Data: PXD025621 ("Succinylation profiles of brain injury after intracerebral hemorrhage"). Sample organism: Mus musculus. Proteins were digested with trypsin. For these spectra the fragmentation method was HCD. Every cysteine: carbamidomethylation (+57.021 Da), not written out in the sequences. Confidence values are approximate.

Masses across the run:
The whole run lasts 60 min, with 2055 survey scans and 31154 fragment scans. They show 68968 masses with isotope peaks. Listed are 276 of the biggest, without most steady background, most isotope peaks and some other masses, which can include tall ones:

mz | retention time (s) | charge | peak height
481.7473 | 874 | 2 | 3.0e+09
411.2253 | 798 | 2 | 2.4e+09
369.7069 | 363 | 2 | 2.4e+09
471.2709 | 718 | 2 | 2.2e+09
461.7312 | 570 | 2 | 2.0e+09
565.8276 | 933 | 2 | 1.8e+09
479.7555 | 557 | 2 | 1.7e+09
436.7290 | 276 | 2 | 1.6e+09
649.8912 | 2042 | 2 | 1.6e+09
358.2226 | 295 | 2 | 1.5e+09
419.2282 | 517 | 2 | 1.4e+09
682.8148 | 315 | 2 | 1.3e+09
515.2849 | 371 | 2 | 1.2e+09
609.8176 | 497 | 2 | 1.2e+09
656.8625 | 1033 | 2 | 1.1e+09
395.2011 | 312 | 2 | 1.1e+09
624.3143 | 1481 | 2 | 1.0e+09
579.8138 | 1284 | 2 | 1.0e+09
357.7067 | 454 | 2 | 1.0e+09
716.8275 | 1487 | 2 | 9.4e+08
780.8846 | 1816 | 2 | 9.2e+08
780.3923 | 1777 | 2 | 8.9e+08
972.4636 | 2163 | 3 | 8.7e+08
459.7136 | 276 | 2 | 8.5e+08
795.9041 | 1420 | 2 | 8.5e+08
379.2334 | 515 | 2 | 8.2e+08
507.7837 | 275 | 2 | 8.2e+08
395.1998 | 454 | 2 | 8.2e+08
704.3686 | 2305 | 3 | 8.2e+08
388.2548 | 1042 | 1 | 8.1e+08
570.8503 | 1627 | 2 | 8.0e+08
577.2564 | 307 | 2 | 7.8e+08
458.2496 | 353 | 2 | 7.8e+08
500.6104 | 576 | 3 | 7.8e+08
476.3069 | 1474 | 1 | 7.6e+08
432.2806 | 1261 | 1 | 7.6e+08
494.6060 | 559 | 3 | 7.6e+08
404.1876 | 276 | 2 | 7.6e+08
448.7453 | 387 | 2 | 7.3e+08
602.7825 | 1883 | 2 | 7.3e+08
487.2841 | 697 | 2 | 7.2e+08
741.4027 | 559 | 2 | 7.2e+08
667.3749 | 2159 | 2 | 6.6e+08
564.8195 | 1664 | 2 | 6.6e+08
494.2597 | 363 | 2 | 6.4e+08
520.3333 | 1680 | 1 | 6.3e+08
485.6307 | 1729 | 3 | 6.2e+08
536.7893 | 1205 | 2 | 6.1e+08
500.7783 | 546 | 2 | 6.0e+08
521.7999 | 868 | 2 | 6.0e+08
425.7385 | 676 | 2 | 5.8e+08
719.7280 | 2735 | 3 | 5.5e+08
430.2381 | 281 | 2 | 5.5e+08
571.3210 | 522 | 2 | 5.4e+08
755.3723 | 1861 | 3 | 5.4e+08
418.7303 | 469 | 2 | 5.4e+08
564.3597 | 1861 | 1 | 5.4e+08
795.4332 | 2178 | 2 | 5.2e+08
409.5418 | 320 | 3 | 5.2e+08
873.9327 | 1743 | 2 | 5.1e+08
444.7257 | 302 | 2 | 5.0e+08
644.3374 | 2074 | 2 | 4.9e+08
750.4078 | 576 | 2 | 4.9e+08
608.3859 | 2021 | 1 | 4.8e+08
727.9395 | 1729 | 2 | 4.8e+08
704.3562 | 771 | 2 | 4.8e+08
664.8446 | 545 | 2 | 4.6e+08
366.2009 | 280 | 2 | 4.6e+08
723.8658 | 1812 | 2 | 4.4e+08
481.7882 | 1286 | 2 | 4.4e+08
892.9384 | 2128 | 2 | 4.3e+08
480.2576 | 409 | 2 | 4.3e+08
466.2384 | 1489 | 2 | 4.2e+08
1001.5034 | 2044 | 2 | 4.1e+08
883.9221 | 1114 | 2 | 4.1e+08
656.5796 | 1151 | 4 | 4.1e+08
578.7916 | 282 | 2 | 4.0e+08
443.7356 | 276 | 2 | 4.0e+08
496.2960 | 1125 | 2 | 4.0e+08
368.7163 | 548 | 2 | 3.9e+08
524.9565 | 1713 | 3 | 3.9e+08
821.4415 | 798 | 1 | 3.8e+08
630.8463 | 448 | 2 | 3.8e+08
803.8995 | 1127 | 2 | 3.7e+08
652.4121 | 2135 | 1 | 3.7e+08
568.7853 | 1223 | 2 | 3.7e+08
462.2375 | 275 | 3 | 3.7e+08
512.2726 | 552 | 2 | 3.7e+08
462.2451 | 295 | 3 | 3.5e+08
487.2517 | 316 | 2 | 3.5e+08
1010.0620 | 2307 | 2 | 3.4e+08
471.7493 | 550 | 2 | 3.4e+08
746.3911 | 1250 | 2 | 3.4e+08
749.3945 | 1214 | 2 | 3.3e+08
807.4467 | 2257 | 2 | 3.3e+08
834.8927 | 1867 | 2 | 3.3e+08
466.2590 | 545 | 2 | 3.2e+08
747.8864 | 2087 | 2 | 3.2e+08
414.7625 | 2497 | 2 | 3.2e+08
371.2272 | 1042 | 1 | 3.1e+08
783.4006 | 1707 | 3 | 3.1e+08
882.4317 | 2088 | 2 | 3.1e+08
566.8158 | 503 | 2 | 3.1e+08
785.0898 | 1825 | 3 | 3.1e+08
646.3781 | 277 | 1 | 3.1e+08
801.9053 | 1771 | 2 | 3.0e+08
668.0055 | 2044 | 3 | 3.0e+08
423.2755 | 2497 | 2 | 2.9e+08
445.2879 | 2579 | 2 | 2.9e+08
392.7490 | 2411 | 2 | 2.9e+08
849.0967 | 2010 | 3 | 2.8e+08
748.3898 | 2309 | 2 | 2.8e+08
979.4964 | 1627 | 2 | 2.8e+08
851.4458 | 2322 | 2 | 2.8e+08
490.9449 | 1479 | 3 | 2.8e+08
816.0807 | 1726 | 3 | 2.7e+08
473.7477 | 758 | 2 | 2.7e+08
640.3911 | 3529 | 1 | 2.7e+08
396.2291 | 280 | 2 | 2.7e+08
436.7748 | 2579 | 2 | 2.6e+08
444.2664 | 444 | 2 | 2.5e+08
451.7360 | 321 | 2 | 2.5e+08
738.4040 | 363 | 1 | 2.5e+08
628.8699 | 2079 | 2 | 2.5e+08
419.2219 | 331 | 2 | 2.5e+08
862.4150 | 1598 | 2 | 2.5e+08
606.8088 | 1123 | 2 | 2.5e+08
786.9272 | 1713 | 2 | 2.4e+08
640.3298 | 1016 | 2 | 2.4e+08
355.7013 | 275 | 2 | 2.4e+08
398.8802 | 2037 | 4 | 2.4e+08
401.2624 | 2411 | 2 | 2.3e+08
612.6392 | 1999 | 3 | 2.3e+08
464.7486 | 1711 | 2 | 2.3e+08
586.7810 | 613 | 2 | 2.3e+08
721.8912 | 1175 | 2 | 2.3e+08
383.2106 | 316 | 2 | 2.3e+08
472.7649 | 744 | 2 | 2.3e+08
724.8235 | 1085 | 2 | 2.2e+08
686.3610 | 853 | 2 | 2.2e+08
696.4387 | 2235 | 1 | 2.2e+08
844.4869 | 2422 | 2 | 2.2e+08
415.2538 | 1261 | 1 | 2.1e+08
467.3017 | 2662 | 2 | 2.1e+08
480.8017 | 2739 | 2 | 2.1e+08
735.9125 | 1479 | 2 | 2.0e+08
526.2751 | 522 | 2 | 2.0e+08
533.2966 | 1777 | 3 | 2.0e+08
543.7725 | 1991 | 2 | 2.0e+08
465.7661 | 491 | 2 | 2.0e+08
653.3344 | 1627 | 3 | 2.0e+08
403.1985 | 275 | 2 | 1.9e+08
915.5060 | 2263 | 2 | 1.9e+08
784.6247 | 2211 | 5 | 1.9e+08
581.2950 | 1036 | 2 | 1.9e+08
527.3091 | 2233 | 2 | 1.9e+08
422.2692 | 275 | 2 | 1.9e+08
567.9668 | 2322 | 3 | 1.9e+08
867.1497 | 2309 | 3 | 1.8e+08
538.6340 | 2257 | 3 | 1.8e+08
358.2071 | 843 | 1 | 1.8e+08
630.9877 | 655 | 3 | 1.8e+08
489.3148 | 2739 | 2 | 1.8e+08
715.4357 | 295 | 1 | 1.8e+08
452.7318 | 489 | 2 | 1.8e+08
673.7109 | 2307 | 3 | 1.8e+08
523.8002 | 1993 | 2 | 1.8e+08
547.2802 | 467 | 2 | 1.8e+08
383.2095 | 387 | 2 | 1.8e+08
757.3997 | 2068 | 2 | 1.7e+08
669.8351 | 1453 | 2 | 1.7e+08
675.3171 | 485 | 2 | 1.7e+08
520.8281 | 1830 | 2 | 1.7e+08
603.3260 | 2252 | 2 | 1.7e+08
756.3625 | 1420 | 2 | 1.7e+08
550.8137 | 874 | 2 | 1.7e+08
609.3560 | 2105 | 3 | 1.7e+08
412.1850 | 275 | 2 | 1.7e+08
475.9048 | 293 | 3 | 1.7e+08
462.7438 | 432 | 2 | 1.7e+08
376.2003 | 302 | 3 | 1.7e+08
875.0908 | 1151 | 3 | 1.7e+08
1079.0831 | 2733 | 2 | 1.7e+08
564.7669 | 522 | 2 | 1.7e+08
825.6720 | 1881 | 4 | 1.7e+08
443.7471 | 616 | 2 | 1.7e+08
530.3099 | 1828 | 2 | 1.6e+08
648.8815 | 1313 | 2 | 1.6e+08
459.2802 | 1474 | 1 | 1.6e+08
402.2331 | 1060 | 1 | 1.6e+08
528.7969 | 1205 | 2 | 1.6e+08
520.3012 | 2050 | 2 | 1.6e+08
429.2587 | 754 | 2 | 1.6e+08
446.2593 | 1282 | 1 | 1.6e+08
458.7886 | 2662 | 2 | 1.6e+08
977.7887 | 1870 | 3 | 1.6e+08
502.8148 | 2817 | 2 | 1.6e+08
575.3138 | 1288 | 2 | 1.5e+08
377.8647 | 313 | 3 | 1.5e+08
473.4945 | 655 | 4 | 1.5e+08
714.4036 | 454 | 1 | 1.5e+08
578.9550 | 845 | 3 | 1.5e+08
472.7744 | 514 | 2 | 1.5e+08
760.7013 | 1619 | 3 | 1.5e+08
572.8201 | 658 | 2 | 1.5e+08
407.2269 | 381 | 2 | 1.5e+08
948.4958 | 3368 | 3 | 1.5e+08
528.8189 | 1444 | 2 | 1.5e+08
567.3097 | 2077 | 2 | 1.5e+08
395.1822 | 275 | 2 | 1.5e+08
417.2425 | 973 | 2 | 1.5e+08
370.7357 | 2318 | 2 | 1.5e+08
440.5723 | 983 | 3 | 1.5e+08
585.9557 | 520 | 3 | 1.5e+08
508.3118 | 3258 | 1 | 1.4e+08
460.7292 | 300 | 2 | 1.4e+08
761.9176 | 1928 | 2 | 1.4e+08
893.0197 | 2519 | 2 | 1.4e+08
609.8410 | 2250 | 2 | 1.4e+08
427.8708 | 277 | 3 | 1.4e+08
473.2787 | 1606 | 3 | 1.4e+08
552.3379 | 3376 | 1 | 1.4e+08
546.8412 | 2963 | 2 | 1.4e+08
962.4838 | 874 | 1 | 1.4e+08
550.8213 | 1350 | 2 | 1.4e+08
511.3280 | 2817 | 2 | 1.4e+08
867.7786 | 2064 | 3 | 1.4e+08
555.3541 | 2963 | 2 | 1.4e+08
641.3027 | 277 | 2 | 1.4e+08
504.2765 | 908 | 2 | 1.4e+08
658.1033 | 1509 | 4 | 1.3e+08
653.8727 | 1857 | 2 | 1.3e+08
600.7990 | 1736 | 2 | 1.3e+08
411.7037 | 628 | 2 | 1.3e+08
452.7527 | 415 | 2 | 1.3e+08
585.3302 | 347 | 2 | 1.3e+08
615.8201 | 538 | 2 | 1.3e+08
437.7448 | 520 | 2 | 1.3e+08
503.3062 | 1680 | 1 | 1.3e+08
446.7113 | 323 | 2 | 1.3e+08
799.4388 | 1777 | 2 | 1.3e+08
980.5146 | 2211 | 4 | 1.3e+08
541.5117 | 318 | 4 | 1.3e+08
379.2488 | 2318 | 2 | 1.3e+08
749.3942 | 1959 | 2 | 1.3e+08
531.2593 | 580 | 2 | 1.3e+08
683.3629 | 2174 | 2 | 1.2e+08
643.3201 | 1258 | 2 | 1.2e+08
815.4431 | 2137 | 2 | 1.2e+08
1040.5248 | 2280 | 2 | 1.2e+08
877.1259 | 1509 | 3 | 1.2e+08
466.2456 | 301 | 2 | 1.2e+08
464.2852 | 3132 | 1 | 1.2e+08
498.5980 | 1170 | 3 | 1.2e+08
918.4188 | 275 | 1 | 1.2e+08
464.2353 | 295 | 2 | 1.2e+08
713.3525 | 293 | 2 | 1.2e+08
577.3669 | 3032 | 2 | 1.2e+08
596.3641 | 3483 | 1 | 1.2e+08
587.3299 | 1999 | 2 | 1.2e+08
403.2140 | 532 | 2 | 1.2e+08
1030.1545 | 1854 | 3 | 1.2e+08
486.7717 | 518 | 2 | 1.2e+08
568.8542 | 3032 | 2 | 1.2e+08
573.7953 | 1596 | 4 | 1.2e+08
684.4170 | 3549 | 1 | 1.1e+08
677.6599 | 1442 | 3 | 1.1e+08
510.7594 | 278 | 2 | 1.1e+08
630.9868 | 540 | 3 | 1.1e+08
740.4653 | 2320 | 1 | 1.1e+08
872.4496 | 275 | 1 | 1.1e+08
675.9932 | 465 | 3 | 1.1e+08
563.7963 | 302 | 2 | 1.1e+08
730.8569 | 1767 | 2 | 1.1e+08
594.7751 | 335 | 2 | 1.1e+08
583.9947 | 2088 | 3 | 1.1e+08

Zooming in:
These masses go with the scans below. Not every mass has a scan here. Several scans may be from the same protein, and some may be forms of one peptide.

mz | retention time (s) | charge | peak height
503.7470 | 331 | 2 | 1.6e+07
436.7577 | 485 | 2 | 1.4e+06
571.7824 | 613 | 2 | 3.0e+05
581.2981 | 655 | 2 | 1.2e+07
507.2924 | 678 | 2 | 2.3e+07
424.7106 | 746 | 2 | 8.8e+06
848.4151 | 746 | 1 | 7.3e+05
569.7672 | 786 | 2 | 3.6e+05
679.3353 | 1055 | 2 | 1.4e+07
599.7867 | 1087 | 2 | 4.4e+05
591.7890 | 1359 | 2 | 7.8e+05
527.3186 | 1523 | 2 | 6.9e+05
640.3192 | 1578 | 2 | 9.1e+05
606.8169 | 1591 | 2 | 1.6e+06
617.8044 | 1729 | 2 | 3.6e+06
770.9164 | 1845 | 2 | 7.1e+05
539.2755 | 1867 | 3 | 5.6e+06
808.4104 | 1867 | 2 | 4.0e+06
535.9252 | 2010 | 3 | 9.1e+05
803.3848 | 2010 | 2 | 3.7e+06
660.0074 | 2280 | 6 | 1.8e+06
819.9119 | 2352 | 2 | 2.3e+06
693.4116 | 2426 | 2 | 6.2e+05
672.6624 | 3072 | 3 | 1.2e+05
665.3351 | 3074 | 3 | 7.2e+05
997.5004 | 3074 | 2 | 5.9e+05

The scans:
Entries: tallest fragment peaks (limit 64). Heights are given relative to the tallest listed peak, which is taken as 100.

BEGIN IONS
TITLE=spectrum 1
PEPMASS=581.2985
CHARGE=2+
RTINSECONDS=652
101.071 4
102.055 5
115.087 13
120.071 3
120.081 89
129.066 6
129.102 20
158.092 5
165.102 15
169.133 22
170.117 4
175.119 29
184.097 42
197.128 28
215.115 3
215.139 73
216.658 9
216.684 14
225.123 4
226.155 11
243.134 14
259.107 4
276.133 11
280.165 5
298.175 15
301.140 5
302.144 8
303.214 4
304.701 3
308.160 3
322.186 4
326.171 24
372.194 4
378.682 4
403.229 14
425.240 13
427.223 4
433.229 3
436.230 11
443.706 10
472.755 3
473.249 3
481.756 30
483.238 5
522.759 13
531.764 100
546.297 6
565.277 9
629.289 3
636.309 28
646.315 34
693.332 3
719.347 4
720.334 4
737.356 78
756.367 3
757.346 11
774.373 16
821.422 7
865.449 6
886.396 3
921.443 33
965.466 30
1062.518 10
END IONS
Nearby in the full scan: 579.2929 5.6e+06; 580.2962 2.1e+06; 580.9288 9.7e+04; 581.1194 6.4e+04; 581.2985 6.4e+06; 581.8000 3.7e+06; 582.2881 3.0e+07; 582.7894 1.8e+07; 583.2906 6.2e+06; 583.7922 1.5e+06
Sequences that fit:
- VPK(succ)TAENFR (confident, 99%)
Protein: Peptidyl-prolyl cis-trans isomerase A (Ppia, P17742) (or a close relative)
Marked peaks:
ion	m/z
imm(E)	102.055
imm(F)	120.081
y1-NH3	158.092
a2	169.133
y1	175.119
b2	197.128
internal PK(succ)-CO	298.175
y2	322.186
internal PK(succ)	326.171
b3	425.240
y3	436.230
y7++	483.238
y8-H2O++	522.759
y8++	531.764
y4	565.277
y5	636.309
y6-H2O	719.347
y6-NH3	720.334
y6	737.356
y7	965.466
y8	1062.518

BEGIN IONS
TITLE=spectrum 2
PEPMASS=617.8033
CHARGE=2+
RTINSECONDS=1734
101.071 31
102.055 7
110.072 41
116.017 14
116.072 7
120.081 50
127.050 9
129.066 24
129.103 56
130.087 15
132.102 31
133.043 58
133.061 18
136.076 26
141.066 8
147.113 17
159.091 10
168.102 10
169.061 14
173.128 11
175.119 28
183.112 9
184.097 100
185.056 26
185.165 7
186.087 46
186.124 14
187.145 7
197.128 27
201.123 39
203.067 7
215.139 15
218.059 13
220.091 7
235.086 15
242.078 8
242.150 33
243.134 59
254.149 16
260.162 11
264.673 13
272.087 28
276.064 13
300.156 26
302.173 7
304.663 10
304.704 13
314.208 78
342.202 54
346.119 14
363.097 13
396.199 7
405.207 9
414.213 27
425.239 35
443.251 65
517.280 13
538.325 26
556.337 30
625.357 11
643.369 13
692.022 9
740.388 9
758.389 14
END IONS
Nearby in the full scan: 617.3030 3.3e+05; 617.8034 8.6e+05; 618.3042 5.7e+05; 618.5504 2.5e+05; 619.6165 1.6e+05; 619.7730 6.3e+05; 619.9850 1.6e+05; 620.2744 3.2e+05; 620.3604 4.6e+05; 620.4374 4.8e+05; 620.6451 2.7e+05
Sequences that fit:
- K(succ)ITISDCGQL (confident, 99%)
Protein: Peptidyl-prolyl cis-trans isomerase A (Ppia, P17742)
Marked peaks:
ion	m/z
imm(Q)	101.071
y1	132.102
imm(C(cam))	133.043
a1	201.123
y2-H2O	242.150
y2-NH3	243.134
y2	260.162
y3-NH3	300.156
internal TIS	302.173
a2	314.208
b2	342.202
internal CGQ	346.119
internal SDC	363.097
b3-H2O	425.239
b3	443.251
b4-H2O	538.325
b4	556.337
b5-H2O	625.357
b5	643.369
b6-H2O	740.388
b6	758.389

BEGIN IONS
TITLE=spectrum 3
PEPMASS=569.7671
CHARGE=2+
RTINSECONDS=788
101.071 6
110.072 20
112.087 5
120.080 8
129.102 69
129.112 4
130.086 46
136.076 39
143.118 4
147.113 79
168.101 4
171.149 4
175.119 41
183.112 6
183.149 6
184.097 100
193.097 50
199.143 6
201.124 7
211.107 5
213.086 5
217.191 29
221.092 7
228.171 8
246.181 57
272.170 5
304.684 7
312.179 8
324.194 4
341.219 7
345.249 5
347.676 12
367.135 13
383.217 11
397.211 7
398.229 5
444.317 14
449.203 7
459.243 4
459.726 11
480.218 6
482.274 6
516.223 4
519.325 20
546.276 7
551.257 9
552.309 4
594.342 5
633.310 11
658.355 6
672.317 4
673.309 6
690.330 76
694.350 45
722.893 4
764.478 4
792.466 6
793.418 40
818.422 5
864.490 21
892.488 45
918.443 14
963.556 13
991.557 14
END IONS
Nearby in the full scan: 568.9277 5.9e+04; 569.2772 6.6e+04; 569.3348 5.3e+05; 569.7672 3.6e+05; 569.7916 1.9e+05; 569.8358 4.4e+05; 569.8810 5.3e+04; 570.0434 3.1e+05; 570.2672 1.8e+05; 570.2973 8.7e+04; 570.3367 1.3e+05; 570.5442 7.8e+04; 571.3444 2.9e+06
Sequences that fit:
- GYK(succ)GSSFHR (fairly confident, 90%)
Protein: Peptidyl-prolyl cis-trans isomerase A (Ppia, P17742)
Marked peaks:
ion	m/z
imm(H)	110.072
imm(R-NH3)	112.087
imm(F)	120.080
imm(R)	129.112
imm(Y)	136.076
y1	175.119
a2	193.097
b2	221.092
y2	312.179
b3	449.203
y3	459.243
y7++	459.726
y4	546.276
y5	633.310
y6-H2O	672.317
y6-NH3	673.309
y6	690.330
y7	918.443

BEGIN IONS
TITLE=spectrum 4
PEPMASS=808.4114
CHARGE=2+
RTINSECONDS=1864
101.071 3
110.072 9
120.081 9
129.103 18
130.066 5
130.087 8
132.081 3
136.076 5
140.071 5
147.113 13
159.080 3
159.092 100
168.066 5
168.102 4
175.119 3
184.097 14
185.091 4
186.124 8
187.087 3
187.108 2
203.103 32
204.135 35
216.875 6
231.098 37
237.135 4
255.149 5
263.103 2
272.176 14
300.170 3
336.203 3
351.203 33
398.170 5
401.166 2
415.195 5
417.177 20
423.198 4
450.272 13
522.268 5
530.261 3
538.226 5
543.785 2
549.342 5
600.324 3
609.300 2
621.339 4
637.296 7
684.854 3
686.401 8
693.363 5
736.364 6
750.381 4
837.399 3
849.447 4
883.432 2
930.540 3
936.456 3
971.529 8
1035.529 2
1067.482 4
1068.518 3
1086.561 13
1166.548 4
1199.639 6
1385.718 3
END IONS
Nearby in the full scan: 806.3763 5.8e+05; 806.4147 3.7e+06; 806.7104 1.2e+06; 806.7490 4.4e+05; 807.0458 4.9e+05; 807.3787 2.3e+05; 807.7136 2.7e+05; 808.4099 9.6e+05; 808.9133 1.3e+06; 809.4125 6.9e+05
Sequences that fit:
- TEWLDGK(succ)HVVFGK (confident, 99%)
Protein: Peptidyl-prolyl cis-trans isomerase A (Ppia, P17742)
Marked peaks:
ion	m/z
imm(H)	110.072
imm(F)	120.081
y1-H2O	129.103
y1-NH3	130.087
y1	147.113
imm(W)	159.092
y2-H2O	186.124
y2-NH3	187.108
a2	203.103
y2	204.135
b2	231.098
internal HV	237.135
internal WL-CO	272.176
internal WL	300.170
internal HVV	336.203
y3	351.203
internal DGK(succ)	401.166
internal WLD	415.195
b3	417.177
internal GK(succ)H	423.198
y4	450.272
internal GK(succ)HV	522.268
b4	530.261
internal DGK(succ)H	538.226
y9++	543.785
y5	549.342
y10++	600.324
y11-NH3++	684.854
y6	686.401
y11++	693.363
y8	971.529
b8	1067.482
y9	1086.561
b9	1166.548
y10	1199.639
y11	1385.718

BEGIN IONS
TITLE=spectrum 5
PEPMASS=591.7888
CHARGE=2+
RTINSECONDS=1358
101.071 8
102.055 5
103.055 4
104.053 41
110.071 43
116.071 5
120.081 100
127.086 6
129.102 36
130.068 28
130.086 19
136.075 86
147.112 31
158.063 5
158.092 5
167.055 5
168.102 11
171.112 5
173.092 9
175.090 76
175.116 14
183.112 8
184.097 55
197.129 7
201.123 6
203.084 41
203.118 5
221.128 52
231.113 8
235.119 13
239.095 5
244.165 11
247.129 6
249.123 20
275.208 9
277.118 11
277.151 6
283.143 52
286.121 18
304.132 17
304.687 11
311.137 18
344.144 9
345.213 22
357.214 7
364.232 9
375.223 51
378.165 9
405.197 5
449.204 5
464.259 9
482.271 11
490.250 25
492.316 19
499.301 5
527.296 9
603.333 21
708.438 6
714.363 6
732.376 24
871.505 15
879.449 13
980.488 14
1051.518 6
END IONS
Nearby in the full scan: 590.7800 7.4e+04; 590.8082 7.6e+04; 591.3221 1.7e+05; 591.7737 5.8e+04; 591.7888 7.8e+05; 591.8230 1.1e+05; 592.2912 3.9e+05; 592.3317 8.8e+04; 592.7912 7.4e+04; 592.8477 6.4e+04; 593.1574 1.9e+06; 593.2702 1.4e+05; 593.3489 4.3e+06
Sequences that fit:
- MATFEIDK(succ)K (confident, 99%)
Protein: Insulin-degrading enzyme (Ide, Q9JHR7)
Marked peaks:
ion	m/z
imm(E)	102.055
imm(M)	104.053
imm(F)	120.081
y1-H2O	129.102
y1-NH3	130.086
y1	147.112
internal AT	173.092
a2	175.090
b2	203.084
internal TF-CO	221.128
internal TF-H2O	231.113
internal TF	249.123
internal FE	277.118
b3-H2O	286.121
b3	304.132
internal DK(succ)	344.144
y2-H2O	357.214
y2	375.223
internal TFE	378.165
internal ATFE	449.204
y3	490.250
y4	603.333
y5-H2O	714.363
y5	732.376
y6	879.449
y7	980.488
y8	1051.518
Probable co-eluting peptide: FYYLIHPTK (2+), giving b2 311.137, y3 345.213, y4 482.271, y6 708.438, y7 871.505

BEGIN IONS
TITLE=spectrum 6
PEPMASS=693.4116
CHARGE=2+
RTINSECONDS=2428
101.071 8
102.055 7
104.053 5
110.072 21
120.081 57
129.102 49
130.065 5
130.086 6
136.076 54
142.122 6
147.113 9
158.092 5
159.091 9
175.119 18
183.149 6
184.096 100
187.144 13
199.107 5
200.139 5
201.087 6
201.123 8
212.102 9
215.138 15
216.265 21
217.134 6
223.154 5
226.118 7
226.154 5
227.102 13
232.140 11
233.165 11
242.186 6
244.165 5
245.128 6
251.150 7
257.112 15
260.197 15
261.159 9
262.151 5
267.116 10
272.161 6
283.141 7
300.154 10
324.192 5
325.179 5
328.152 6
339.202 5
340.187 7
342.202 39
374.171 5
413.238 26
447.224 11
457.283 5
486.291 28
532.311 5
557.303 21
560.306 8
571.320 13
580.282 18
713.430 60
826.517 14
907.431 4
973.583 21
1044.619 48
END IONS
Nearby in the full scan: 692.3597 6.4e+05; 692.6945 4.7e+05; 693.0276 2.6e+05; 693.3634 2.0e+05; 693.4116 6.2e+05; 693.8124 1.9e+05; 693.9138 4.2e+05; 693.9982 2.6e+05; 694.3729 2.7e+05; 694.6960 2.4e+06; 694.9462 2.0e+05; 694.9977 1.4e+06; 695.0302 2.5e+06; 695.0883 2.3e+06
Sequences that fit:
- LK(succ)AFIPQLLSR (confident, 99%)
Protein: Insulin-degrading enzyme (Ide, Q9JHR7)
Marked peaks:
ion	m/z
imm(Q)	101.071
imm(F)	120.081
y1-NH3	158.092
y1	175.119
y2	262.151
b2-H2O	324.192
b2-NH3	325.179
internal IPQ	339.202
b2	342.202
b3	413.238
internal K(succ)AF	447.224
a4	532.311
b4	560.306
y6	713.430
y7	826.517
y8	973.583
y9	1044.619

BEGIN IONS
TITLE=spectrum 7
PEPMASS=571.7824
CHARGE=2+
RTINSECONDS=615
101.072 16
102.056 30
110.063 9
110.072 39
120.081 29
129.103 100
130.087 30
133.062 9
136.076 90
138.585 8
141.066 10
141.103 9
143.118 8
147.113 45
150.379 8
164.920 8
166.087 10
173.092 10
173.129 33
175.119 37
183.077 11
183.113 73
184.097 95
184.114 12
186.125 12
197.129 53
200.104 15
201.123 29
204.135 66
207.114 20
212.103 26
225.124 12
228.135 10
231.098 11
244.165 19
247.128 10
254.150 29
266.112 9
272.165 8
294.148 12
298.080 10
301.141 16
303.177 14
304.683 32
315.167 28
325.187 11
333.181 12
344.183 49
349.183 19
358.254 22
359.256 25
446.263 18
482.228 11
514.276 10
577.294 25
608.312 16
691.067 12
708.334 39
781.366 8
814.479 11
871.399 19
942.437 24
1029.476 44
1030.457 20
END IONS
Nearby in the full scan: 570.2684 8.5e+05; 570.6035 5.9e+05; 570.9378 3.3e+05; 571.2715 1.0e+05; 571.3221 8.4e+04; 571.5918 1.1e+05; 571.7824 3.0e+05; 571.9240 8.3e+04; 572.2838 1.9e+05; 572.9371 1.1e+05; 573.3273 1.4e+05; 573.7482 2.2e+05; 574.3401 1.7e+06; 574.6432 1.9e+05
Sequences that fit:
- ISAYMK(succ)SSR (fairly confident, 90%)
Protein: Glutathione S-transferase Mu 1 (Gstm1, P10649) (or a close relative)
Marked peaks:
ion	m/z
imm(Y)	136.076
a2	173.129
y1	175.119
b2-H2O	183.113
b2	201.123
a3	244.165
b3-H2O	254.150
y3	349.183
y4	577.294
y5	708.334
y6	871.399
y7	942.437
y8	1029.476

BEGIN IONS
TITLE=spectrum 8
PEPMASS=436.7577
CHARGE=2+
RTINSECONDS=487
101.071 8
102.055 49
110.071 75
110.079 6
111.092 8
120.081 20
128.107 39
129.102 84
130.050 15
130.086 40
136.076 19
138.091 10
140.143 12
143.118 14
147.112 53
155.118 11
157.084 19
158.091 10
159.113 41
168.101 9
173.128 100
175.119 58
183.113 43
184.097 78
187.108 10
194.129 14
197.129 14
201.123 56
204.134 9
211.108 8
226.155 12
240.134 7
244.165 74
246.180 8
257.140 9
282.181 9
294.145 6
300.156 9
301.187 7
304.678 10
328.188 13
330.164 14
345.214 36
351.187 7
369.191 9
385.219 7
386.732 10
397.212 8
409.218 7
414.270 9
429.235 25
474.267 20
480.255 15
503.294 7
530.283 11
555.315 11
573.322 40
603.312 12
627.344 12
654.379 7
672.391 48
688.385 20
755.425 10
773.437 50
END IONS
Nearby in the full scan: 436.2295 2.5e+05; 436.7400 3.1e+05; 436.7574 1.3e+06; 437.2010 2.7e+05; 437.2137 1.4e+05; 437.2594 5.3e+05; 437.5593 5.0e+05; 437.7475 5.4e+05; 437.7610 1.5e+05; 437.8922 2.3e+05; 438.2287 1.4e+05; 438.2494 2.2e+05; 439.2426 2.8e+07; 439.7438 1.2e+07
Sequences that fit:
- VTVK(succ)TPK (confident, 99%)
Protein: Ubiquilin-3 (Ubqln3, Q8C5U9) (or a close relative)
Marked peaks:
ion	m/z
y1-H2O	129.102
y1-NH3	130.086
y1	147.112
a2	173.128
b2-H2O	183.113
b2	201.123
y2-H2O	226.155
y2	244.165
b3-H2O	282.181
y3-NH3	328.188
y3	345.214
internal TVK(succ)	429.235
internal TVK(succ)T	530.283
y4-H2O	555.315
y4	573.322
y5-H2O	654.379
y5	672.391
y6-H2O	755.425
y6	773.437

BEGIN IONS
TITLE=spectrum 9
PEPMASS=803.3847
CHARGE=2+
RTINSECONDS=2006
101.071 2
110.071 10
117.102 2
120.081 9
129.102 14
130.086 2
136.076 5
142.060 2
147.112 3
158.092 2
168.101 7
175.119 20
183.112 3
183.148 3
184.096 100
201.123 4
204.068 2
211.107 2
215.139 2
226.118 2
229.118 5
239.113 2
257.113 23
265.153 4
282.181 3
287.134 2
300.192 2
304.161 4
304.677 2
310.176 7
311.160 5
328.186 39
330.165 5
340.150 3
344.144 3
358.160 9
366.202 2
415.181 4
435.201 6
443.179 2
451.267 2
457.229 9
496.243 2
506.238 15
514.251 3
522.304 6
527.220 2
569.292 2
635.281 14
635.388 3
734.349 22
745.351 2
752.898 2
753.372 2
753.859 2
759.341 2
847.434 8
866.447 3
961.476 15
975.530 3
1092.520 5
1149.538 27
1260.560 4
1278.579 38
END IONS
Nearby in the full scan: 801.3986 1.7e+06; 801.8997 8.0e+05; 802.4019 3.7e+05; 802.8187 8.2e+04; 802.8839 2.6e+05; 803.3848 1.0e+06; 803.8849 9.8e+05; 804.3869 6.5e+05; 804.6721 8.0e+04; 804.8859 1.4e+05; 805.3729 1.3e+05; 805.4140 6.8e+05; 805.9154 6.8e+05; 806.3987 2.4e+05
Sequences that fit:
- VK(succ)EGMNIVEAMER (confident, 99%)
Protein: Peptidyl-prolyl cis-trans isomerase A (Ppia, P17742)
Marked peaks:
ion	m/z
y1-NH3	158.092
y1	175.119
internal VE-CO	201.123
internal VE-H2O	211.107
internal VE	229.118
y2-NH3	287.134
a2	300.192
y2	304.161
b2-H2O	310.176
b2-NH3	311.160
b2	328.186
internal K(succ)E-CO	330.165
internal K(succ)E-H2O	340.150
internal K(succ)E	358.160
internal K(succ)EG	415.181
y3	435.201
b3	457.229
b4-H2O	496.243
y4	506.238
b4	514.251
y5	635.281
y6	734.349
y7	847.434
y8	961.476
y9	1092.520
y10	1149.538
y11-H2O	1260.560
y11	1278.579

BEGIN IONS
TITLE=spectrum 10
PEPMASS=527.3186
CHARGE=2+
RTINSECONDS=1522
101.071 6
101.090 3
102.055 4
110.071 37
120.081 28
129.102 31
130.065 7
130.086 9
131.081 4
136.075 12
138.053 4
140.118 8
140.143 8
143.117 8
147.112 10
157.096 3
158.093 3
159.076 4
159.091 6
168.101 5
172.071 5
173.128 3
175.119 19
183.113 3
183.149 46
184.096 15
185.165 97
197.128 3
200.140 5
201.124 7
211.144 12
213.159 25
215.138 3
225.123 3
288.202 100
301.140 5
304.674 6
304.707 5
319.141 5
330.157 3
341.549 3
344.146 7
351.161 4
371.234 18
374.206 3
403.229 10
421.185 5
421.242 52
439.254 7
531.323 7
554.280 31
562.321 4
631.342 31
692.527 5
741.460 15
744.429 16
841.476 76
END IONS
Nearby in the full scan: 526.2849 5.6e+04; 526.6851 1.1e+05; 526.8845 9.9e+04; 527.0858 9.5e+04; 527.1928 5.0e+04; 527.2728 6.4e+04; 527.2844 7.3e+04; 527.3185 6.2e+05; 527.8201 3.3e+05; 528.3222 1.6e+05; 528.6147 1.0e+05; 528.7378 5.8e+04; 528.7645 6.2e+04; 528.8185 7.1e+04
Sequences that fit:
- IVPIK(succ)DIR (confident, 99%)
Protein: Insulin-degrading enzyme (Ide, Q9JHR7)
Marked peaks:
ion	m/z
y1-NH3	158.093
y1	175.119
internal PI-CO	183.149
a2	185.165
internal VP	197.128
internal PI	211.144
b2	213.159
y2	288.202
internal K(succ)D	344.146
y3	403.229
y6++	421.242
internal PIK(succ)	439.254
internal PIK(succ)D	554.280
y4	631.342
y5	744.429
y6	841.476

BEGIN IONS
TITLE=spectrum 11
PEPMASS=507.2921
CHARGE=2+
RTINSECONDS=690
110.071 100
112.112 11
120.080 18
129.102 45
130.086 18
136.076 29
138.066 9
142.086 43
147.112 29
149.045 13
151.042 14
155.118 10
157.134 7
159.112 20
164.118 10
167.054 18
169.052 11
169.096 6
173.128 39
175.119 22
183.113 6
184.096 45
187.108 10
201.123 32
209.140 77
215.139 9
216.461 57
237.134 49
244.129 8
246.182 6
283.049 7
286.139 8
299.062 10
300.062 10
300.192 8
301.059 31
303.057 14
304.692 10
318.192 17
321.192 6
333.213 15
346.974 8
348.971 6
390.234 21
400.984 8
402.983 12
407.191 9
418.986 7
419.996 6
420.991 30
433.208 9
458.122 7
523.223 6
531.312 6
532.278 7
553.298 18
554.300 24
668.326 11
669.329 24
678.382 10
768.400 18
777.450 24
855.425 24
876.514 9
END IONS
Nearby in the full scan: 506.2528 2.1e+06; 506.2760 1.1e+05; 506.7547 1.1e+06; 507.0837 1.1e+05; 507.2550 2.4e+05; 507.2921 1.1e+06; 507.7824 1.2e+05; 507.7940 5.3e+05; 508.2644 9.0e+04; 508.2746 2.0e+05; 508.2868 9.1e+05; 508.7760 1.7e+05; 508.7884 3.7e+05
Sequences that fit:
- HVVFGK(succ)VK (confident, 99%)
Protein: Peptidyl-prolyl cis-trans isomerase A (Ppia, P17742)
Marked peaks:
ion	m/z
imm(H)	110.071
imm(F)	120.080
y1-H2O	129.102
y1-NH3	130.086
y1	147.112
a2	209.140
b2	237.134
y2	246.182
b3-H2O	318.192
internal FGK(succ)	433.208
y4	531.312
internal VFGK(succ)	532.278
y5	678.382
b6	768.400
y6	777.450
y7	876.514

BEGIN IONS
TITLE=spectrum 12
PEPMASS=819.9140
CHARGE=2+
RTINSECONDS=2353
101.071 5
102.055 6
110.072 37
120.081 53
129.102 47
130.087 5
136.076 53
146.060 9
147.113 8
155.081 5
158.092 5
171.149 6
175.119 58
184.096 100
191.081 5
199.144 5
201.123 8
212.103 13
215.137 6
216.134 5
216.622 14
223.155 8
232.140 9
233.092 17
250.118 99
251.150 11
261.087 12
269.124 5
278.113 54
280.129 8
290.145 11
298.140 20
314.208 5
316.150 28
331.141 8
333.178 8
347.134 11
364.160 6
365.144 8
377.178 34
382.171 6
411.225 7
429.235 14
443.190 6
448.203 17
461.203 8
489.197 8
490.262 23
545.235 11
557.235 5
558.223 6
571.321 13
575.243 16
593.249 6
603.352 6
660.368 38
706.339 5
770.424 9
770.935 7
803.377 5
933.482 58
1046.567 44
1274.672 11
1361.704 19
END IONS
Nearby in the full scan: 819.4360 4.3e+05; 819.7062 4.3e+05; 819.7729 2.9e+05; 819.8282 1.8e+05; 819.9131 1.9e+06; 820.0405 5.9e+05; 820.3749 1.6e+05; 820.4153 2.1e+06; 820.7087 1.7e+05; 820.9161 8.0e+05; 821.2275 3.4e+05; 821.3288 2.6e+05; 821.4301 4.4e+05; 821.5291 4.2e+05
Sequences that fit:
- NYSK(succ)LLCGLLSDR (confident, 99%)
Protein: Macrophage migration inhibitory factor (Mif, P34884)
Marked peaks:
ion	m/z
imm(Y)	136.076
y1-NH3	158.092
y1	175.119
internal LS	201.123
a2	250.118
b2-NH3	261.087
b2	278.113
y2	290.145
internal SK(succ)-H2O	298.140
internal LLS	314.208
internal SK(succ)	316.150
internal LCG	331.141
b3-H2O	347.134
b3	365.144
y3	377.178
internal SK(succ)L-H2O	411.225
internal SK(succ)L	429.235
y4	490.262
b4-H2O	575.243
b4	593.249
y5	603.352
y6	660.368
b5	706.339
y7-NH3	803.377
y8	933.482
y9	1046.567
y10	1274.672
y11	1361.704

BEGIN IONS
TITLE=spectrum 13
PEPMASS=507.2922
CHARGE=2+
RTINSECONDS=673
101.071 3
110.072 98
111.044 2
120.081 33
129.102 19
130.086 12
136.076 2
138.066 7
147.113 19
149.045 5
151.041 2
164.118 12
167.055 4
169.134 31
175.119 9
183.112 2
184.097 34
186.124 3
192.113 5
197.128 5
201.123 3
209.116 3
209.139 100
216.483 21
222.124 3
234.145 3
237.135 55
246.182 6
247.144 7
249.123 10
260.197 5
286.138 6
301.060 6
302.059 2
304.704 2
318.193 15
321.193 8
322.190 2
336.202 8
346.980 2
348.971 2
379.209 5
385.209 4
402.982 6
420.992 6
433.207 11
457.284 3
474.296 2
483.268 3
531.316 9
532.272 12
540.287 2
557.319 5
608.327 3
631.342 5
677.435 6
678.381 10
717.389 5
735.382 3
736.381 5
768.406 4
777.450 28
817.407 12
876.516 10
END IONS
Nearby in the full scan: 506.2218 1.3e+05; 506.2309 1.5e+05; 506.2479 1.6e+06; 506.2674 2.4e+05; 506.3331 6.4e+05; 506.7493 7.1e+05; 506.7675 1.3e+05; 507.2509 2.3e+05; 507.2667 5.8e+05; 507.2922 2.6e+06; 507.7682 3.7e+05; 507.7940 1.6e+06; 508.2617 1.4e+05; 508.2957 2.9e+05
The same precursor as scan 11 and at about the same time. Shared peaks include that scan's b2, b6, y1, y2, y4, y5, y6 and y7.
Sequences that fit:
- HVVFGK(succ)VK (confident, 99%)
Protein: Peptidyl-prolyl cis-trans isomerase A (Ppia, P17742)
Marked peaks:
ion	m/z
imm(H)	110.072
imm(F)	120.081
y1-H2O	129.102
y1-NH3	130.086
y1	147.113
a2	209.139
b2	237.135
y2	246.182
internal VF	247.144
internal GK(succ)	286.138
b3-H2O	318.193
b3	336.202
internal GK(succ)V	385.209
internal FGK(succ)	433.207
y3	474.296
b4	483.268
y4	531.316
b5	540.287
y5	678.381
b6	768.406
y6	777.450
y7	876.516

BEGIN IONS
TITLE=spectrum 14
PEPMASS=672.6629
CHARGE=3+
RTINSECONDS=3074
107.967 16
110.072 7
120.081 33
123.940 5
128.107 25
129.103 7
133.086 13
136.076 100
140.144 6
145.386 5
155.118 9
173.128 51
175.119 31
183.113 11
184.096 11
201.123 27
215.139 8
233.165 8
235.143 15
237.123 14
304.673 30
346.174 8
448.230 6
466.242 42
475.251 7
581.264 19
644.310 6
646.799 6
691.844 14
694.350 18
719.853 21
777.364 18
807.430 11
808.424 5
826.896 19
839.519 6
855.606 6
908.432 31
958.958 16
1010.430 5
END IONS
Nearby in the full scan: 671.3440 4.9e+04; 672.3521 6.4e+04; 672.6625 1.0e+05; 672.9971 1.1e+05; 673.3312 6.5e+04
Sequences that fit:
- VTYVDFLAYDILDQYR plus a sodium ion in place of a proton (+21.982 Da), site not determined (fairly confident, 90%)
Protein: Glutathione S-transferase Mu 1 (Gstm1, P10649) (or a close relative)
Marked peaks:
ion	m/z
imm(F)	120.081
imm(Y)	136.076
a2	173.128
y1	175.119
b2-H2O	183.113
b2	201.123
b3-H2O	346.174
y3-H2O	448.230
y3	466.242
internal VDFL	475.251
y4	581.264
y5	694.350
y11++	719.853
y12++	777.364
y6	807.430
y13++	826.896
y14++	908.432
y15++	958.958

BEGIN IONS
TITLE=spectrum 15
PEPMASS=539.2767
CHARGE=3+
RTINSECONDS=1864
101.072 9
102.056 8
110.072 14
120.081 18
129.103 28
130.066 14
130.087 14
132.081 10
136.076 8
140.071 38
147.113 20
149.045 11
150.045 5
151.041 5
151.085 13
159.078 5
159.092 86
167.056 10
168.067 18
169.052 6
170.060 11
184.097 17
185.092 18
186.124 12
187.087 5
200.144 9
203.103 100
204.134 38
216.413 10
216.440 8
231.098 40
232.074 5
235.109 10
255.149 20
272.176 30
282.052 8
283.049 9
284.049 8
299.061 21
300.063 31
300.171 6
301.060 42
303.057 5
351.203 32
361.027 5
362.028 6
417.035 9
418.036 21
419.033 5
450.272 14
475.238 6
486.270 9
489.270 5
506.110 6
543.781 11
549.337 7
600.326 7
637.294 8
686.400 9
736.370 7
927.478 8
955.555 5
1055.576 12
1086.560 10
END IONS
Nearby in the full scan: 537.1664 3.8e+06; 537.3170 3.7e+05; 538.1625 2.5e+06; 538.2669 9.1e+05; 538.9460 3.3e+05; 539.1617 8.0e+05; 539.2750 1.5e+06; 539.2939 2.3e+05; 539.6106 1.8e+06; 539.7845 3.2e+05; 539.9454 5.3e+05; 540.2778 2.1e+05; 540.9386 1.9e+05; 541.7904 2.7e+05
The same neutral mass as scan 4, in a different charge state and at about the same time. Shared peaks include scan 4's y2, y3, y4, y5, y6, y9, y9++ and y10++.
Sequences that fit:
- TEWLDGK(succ)HVVFGK (confident, 99%)
Protein: Peptidyl-prolyl cis-trans isomerase A (Ppia, P17742)
Marked peaks:
ion	m/z
imm(E)	102.056
imm(H)	110.072
imm(F)	120.081
y1-H2O	129.103
y1-NH3	130.087
y1	147.113
imm(W)	159.092
y2-H2O	186.124
a2	203.103
y2	204.134
b2	231.098
internal WL-CO	272.176
internal WL	300.171
y3	351.203
y4	450.272
y8++	486.270
y9++	543.781
y5	549.337
y10++	600.326
y6	686.400
y9	1086.560

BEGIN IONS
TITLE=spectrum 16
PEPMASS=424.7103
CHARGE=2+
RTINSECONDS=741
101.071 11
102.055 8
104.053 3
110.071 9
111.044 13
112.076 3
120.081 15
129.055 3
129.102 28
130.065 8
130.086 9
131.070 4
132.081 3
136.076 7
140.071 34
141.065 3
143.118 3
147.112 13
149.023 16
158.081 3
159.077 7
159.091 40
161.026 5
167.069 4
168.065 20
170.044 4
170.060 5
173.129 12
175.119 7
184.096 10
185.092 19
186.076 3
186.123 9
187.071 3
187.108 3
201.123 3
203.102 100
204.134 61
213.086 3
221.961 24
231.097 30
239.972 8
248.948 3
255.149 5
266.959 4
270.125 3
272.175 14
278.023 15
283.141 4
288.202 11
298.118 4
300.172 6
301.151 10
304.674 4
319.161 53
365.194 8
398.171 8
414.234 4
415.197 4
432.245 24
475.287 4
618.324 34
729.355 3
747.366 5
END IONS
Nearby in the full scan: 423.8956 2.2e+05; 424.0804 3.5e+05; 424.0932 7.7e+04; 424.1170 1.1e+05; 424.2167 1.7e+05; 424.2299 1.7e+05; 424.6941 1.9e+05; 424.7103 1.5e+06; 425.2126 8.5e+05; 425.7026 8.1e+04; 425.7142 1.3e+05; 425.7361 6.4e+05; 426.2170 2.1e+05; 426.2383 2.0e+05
Against scan 4, this peptide measures about 767.40 Da lighter. The peaks in common include that scan's b2, y1 and y2. Moved by the same mass: that scan's y9 to 319.161 (y3 here), y10 to 432.245 (y4 here), y11 to 618.324 (y5 here).
Sequences that fit:
- TEWLDGK (confident, 99%)
Protein: Peptidyl-prolyl cis-trans isomerase A (Ppia, P17742)
Marked peaks:
ion	m/z
imm(E)	102.055
y1-H2O	129.102
y1-NH3	130.086
y1	147.112
imm(W)	159.091
y2-H2O	186.123
y2-NH3	187.108
a2	203.102
y2	204.134
b2-H2O	213.086
b2	231.097
internal WL-CO	272.175
internal WL	300.172
y3-H2O	301.151
y3	319.161
y4-H2O	414.234
internal WLD	415.197
y4	432.245
y5	618.324
y6-H2O	729.355
y6	747.366

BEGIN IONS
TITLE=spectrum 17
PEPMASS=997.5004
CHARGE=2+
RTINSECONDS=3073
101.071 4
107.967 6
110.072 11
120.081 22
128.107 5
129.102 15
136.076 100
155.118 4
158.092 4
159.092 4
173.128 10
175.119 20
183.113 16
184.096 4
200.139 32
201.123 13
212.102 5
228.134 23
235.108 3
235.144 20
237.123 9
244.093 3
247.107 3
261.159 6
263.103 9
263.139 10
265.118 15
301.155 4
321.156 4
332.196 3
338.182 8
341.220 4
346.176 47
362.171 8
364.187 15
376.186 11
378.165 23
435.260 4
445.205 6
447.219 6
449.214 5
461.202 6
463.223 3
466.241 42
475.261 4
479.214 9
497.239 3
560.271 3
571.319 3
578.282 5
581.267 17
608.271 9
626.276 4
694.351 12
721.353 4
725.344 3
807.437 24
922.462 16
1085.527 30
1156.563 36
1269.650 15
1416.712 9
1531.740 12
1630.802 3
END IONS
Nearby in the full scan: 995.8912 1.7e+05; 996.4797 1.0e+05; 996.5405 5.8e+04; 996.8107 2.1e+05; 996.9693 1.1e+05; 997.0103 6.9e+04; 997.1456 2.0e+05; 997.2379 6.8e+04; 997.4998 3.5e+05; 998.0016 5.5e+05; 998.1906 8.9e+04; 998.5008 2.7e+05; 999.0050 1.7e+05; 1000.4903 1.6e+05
Relative to scan 14, this peptide measures about 21.98 Da lighter. The peaks in common include that scan's b2, y1, y3, y4, y5 and y6.
Sequences that fit:
- VTYVDFLAYDILDQYR (confident, 99%)
Protein: Glutathione S-transferase Mu 1 (Gstm1, P10649) (or a close relative)
Marked peaks:
ion	m/z
imm(Q)	101.071
imm(F)	120.081
imm(Y)	136.076
y1-NH3	158.092
a2	173.128
y1	175.119
b2-H2O	183.113
b2	201.123
internal AY	235.108
internal YV-CO	235.144
internal TY-CO	237.123
internal DQ	244.093
internal TY-H2O	247.107
internal FL	261.159
internal DF	263.103
internal YV	263.139
internal TY	265.118
y2-NH3	321.156
internal FLA	332.196
y2	338.182
b3-H2O	346.176
internal VDF	362.171
b3	364.187
internal DFL	376.186
internal YVD	378.165
y3-NH3	449.214
y3	466.241
internal TYVD	479.214
b5-H2O	560.271
b5	578.282
y4	581.267
y5	694.351
b6	725.344
y6	807.437
y7	922.462
y8	1085.527
y9	1156.563
y10	1269.650
y11	1416.712
y12	1531.740
y13	1630.802

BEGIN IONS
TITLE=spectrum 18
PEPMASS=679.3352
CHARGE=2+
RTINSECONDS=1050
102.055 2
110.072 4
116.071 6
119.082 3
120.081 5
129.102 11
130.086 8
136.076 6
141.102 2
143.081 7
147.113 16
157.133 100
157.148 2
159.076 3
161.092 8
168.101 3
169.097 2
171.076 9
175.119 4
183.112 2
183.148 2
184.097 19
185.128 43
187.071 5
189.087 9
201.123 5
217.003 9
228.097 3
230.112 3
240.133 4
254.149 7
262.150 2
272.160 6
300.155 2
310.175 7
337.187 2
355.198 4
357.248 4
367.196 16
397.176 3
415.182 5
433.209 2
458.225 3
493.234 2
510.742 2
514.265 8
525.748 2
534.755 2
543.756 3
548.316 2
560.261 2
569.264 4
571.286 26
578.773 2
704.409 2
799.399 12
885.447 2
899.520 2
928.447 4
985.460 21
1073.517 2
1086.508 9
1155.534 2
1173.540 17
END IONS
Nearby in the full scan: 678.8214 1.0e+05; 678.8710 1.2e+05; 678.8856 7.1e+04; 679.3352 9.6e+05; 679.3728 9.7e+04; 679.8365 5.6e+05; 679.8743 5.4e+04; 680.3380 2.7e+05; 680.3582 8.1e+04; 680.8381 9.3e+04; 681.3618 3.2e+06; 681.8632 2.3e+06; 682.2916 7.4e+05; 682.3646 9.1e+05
Sequences that fit:
- ALSTGEK(succ)GFGYK (confident, 99%)
Protein: Peptidyl-prolyl cis-trans isomerase A (Ppia, P17742)
Marked peaks:
ion	m/z
imm(E)	102.055
imm(F)	120.081
y1-H2O	129.102
y1-NH3	130.086
imm(Y)	136.076
y1	147.113
a2	157.133
internal TG	159.076
internal ST-CO	161.092
internal ST-H2O	171.076
internal LS-H2O	183.112
b2	185.128
internal GE	187.071
internal ST	189.087
internal LS	201.123
b3-H2O	254.149
b3	272.160
y2	310.175
b4-H2O	355.198
y3	367.196
internal GEK(succ)	415.182
internal K(succ)GF	433.209
y8++	493.234
y4	514.265
y9-H2O++	534.755
y9++	543.756
y5	571.286
y6	799.399
y7	928.447
y8	985.460
y9	1086.508
y10-H2O	1155.534
y10	1173.540

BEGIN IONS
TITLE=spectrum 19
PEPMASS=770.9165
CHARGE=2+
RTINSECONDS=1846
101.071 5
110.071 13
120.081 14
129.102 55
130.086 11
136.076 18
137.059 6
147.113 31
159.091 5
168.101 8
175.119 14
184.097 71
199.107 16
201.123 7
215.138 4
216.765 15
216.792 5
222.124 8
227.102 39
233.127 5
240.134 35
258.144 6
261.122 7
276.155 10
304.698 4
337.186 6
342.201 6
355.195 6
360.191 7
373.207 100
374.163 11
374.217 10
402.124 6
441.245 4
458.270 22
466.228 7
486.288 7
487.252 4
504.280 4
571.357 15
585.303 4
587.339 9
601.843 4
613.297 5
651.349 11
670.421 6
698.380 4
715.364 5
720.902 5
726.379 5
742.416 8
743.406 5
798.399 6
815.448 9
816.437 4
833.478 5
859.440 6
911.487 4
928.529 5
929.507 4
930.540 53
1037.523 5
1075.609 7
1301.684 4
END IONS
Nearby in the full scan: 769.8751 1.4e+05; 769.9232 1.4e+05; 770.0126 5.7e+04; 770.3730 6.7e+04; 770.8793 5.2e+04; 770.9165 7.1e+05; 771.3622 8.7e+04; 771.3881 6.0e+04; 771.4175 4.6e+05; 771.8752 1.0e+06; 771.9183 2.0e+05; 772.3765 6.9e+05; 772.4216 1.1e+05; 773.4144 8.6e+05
Sequences that fit:
- (pyro)-QKPEFLK(succ)TIPEK (confident, 99%)
Protein: Glutathione S-transferase Mu 1 (Gstm1, P10649)
Marked peaks:
ion	m/z
imm(Q)	101.071
imm(F)	120.081
y1-H2O	129.102
y1-NH3	130.086
y1	147.113
b2-H2O	222.124
b2	240.134
y2-H2O	258.144
y2	276.155
b3	337.186
y3-H2O	355.195
y3	373.207
b4	466.228
y4	486.288
internal PEFL	487.252
a5	585.303
y5	587.339
b5	613.297
y10++	651.349
internal PEFLK(succ)	715.364
b6	726.379
y6	815.448
y7	928.529
b8-H2O	1037.523
y8	1075.609
y10	1301.684

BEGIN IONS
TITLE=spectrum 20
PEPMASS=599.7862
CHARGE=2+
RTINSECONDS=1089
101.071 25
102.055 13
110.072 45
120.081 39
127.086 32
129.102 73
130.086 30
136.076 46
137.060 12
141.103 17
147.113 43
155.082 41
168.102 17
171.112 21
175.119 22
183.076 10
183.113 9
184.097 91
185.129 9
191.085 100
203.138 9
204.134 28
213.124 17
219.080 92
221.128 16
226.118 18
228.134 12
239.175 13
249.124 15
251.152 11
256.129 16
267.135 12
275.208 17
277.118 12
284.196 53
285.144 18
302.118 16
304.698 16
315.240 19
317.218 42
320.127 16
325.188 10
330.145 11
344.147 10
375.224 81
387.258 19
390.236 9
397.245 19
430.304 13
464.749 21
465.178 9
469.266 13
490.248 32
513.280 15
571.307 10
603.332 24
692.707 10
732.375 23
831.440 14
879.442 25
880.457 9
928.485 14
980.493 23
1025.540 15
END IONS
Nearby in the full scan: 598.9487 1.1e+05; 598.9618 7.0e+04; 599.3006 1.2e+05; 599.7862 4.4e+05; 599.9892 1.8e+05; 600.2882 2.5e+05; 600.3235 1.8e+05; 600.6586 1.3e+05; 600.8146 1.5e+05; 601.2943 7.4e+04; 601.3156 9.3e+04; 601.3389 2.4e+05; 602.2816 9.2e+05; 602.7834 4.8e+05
Relative to scan 5, this peptide measures about 15.99 Da heavier. Recurring here: scan 5's y1, y2, y3, y4, y5, y6 and y7. Moved by the same mass: scan 5's b2 to 219.080, b3 to 320.127.
Sequences that fit:
- M(ox)ATFEIDK(succ)K (confident, 99%)
Protein: Insulin-degrading enzyme (Ide, Q9JHR7)
Marked peaks:
ion	m/z
imm(E)	102.055
imm(F)	120.081
y1-H2O	129.102
y1-NH3	130.086
y1	147.113
b2-CH4SO	155.082
a2	191.085
b2	219.080
b3-CH4SO	256.129
b3-H2O	302.118
b3	320.127
y2	375.224
y3	490.248
y4	603.332
y5	732.375
y6	879.442
y7	980.493

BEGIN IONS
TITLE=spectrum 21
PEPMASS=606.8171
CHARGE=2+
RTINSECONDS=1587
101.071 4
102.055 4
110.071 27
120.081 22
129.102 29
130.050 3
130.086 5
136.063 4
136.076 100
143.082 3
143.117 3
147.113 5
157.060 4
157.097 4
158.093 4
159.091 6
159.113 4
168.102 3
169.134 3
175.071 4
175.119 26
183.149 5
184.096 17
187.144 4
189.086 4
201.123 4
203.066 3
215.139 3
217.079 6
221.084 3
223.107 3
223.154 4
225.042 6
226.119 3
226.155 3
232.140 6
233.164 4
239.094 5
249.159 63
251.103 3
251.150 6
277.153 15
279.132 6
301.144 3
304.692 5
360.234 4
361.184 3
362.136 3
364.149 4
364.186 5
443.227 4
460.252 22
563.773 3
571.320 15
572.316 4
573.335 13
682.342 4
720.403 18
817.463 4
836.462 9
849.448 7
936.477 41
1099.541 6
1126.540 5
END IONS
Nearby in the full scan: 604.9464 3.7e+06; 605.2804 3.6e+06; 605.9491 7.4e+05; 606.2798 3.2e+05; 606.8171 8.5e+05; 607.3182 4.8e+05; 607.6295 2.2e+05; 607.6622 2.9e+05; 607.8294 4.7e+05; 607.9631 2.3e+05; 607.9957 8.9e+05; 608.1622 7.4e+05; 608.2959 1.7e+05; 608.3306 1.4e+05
Sequences that fit:
- LYSEFLGK(succ)R (fairly confident, 90%)
Protein: Glutathione S-transferase Mu 1 (Gstm1, P10649) (or a close relative)
Marked peaks:
ion	m/z
imm(E)	102.055
imm(F)	120.081
imm(Y)	136.076
y1-NH3	158.093
y1	175.119
internal YS-CO	223.107
a2	249.159
internal YS	251.103
b2	277.153
internal SEF	364.149
b3	364.186
y3-NH3	443.227
y3	460.252
y4	573.335
y5	720.403
y6	849.448
y7	936.477
y8	1099.541

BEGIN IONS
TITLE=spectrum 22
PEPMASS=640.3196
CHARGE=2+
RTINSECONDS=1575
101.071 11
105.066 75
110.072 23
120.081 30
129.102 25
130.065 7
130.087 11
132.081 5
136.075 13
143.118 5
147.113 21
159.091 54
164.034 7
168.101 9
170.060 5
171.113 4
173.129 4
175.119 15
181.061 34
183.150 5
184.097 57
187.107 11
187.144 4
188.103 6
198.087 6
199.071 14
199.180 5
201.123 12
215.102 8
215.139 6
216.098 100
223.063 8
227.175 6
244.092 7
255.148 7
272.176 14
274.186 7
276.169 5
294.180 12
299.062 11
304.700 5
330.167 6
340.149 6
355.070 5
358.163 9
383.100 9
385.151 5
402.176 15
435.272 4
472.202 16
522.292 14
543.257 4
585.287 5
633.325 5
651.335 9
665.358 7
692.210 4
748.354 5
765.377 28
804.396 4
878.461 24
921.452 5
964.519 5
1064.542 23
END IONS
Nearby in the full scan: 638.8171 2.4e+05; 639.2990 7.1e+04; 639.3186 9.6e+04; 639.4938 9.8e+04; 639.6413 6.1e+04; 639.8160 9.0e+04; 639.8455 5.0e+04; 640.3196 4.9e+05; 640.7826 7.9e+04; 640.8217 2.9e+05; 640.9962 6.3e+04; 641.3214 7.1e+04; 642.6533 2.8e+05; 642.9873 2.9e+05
Sequences that fit:
- SQWLNEK(succ)FK (confident, 99%)
Protein: Glutathione S-transferase Mu 1 (Gstm1, P10649) (or a close relative)
Marked peaks:
ion	m/z
imm(Q)	101.071
imm(F)	120.081
y1-H2O	129.102
y1-NH3	130.087
y1	147.113
imm(W)	159.091
a2	188.103
b2-H2O	198.087
b2-NH3	199.071
b2	216.098
internal NE	244.092
y2-H2O	276.169
y2	294.180
internal EK(succ)-CO	330.167
internal EK(succ)-H2O	340.149
internal EK(succ)	358.163
b3-NH3	385.151
b3	402.176
internal NEK(succ)	472.202
y3	522.292
internal WLNE	543.257
internal LNEK(succ)	585.287
y4-H2O	633.325
y4	651.335
y5-NH3	748.354
y5	765.377
y6	878.461
y7	1064.542

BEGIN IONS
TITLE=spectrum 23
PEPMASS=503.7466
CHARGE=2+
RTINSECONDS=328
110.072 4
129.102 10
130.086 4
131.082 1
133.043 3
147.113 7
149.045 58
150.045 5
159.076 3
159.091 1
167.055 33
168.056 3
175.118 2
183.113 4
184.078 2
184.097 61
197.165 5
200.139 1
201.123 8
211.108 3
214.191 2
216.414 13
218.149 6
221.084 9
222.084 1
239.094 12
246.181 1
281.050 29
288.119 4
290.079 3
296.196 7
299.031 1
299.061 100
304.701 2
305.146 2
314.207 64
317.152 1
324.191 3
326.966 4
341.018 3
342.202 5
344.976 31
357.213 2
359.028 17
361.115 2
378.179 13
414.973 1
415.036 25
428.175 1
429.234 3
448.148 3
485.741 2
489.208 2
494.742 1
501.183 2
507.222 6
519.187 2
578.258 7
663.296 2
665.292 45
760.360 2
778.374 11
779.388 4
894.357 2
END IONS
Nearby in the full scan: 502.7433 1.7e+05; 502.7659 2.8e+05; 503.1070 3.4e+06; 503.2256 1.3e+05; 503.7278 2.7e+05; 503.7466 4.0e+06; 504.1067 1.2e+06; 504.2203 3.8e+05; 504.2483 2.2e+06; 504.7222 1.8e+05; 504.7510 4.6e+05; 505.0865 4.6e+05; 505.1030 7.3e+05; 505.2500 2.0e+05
Sequences that fit:
- K(succ)LSAECAK (confident, 99%)
Protein: Insulin-degrading enzyme (Ide, Q9JHR7)
Marked peaks:
ion	m/z
y1-H2O	129.102
y1-NH3	130.086
imm(C(cam))	133.043
y1	147.113
y2-H2O	200.139
a1	201.123
y2	218.149
internal SAE	288.119
a2	314.207
b2-H2O	324.191
b2	342.202
internal AEC	361.115
y3	378.179
b3	429.234
internal SAEC	448.148
y4-H2O	489.208
p-H2O++	494.742
y4	507.222
y5	578.258
y6	665.292
y7-H2O	760.360
y7	778.374

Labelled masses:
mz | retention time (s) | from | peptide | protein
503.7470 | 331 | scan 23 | K(succ)LSAECAK | Ide
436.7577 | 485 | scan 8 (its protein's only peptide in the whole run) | VTVK(succ)TPK | Ubqln3 (or a close relative) (rests on one peptide)
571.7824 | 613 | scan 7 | ISAYMK(succ)SSR | Gstm1 (or a close relative)
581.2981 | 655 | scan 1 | VPK(succ)TAENFR | Ppia (or a close relative)
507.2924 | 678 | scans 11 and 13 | HVVFGK(succ)VK | Ppia
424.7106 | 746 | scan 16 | TEWLDGK | Ppia
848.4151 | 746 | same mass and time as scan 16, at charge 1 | TEWLDGK | Ppia
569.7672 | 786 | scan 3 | GYK(succ)GSSFHR | Ppia
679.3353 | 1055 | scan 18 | ALSTGEK(succ)GFGYK | Ppia
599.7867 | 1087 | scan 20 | M(ox)ATFEIDK(succ)K | Ide
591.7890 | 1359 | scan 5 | MATFEIDK(succ)K | Ide
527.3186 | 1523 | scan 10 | IVPIK(succ)DIR | Ide
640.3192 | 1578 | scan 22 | SQWLNEK(succ)FK | Gstm1 (or a close relative)
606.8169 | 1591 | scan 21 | LYSEFLGK(succ)R | Gstm1 (or a close relative)
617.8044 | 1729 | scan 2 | K(succ)ITISDCGQL | Ppia
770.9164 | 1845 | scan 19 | (pyro)-QKPEFLK(succ)TIPEK | Gstm1
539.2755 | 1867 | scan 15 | TEWLDGK(succ)HVVFGK | Ppia
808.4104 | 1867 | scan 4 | TEWLDGK(succ)HVVFGK | Ppia
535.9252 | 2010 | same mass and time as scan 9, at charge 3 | VK(succ)EGMNIVEAMER | Ppia
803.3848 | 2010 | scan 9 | VK(succ)EGMNIVEAMER | Ppia
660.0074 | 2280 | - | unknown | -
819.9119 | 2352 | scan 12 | NYSK(succ)LLCGLLSDR | Mif
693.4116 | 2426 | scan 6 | LK(succ)AFIPQLLSR | Ide
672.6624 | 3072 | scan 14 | VTYVDFLAYDILDQYR with a sodium ion in place of a proton (+21.982 Da) (unlocalised) | Gstm1 (or a close relative)
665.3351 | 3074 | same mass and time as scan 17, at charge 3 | VTYVDFLAYDILDQYR | Gstm1 (or a close relative)
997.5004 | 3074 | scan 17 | VTYVDFLAYDILDQYR | Gstm1 (or a close relative)

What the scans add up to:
- Scans 1, 2, 3, 4, 9, 11, 13, 15, 16 and 18: 8 peptides of Peptidyl-prolyl cis-trans isomerase A (Ppia, P17742). These scans cover residues 29-55, 119-144 and 155-164 of its 164 residues. 1 of the peptides could also come from a close relative.
- Scans 5, 6, 10, 20 and 23: 4 peptides of Insulin-degrading enzyme (Ide, Q9JHR7). These scans cover residues 304-311, 649-657, 712-722 and 899-906 of its 1019 residues.
- Scans 7, 14, 17, 19, 21 and 22: 5 peptides of Glutathione S-transferase Mu 1 (Gstm1, P10649). These scans cover residues 44-52, 123-134, 137-145, 153-168 and 194-202 of its 218 residues. 4 of the peptides could also come from a close relative.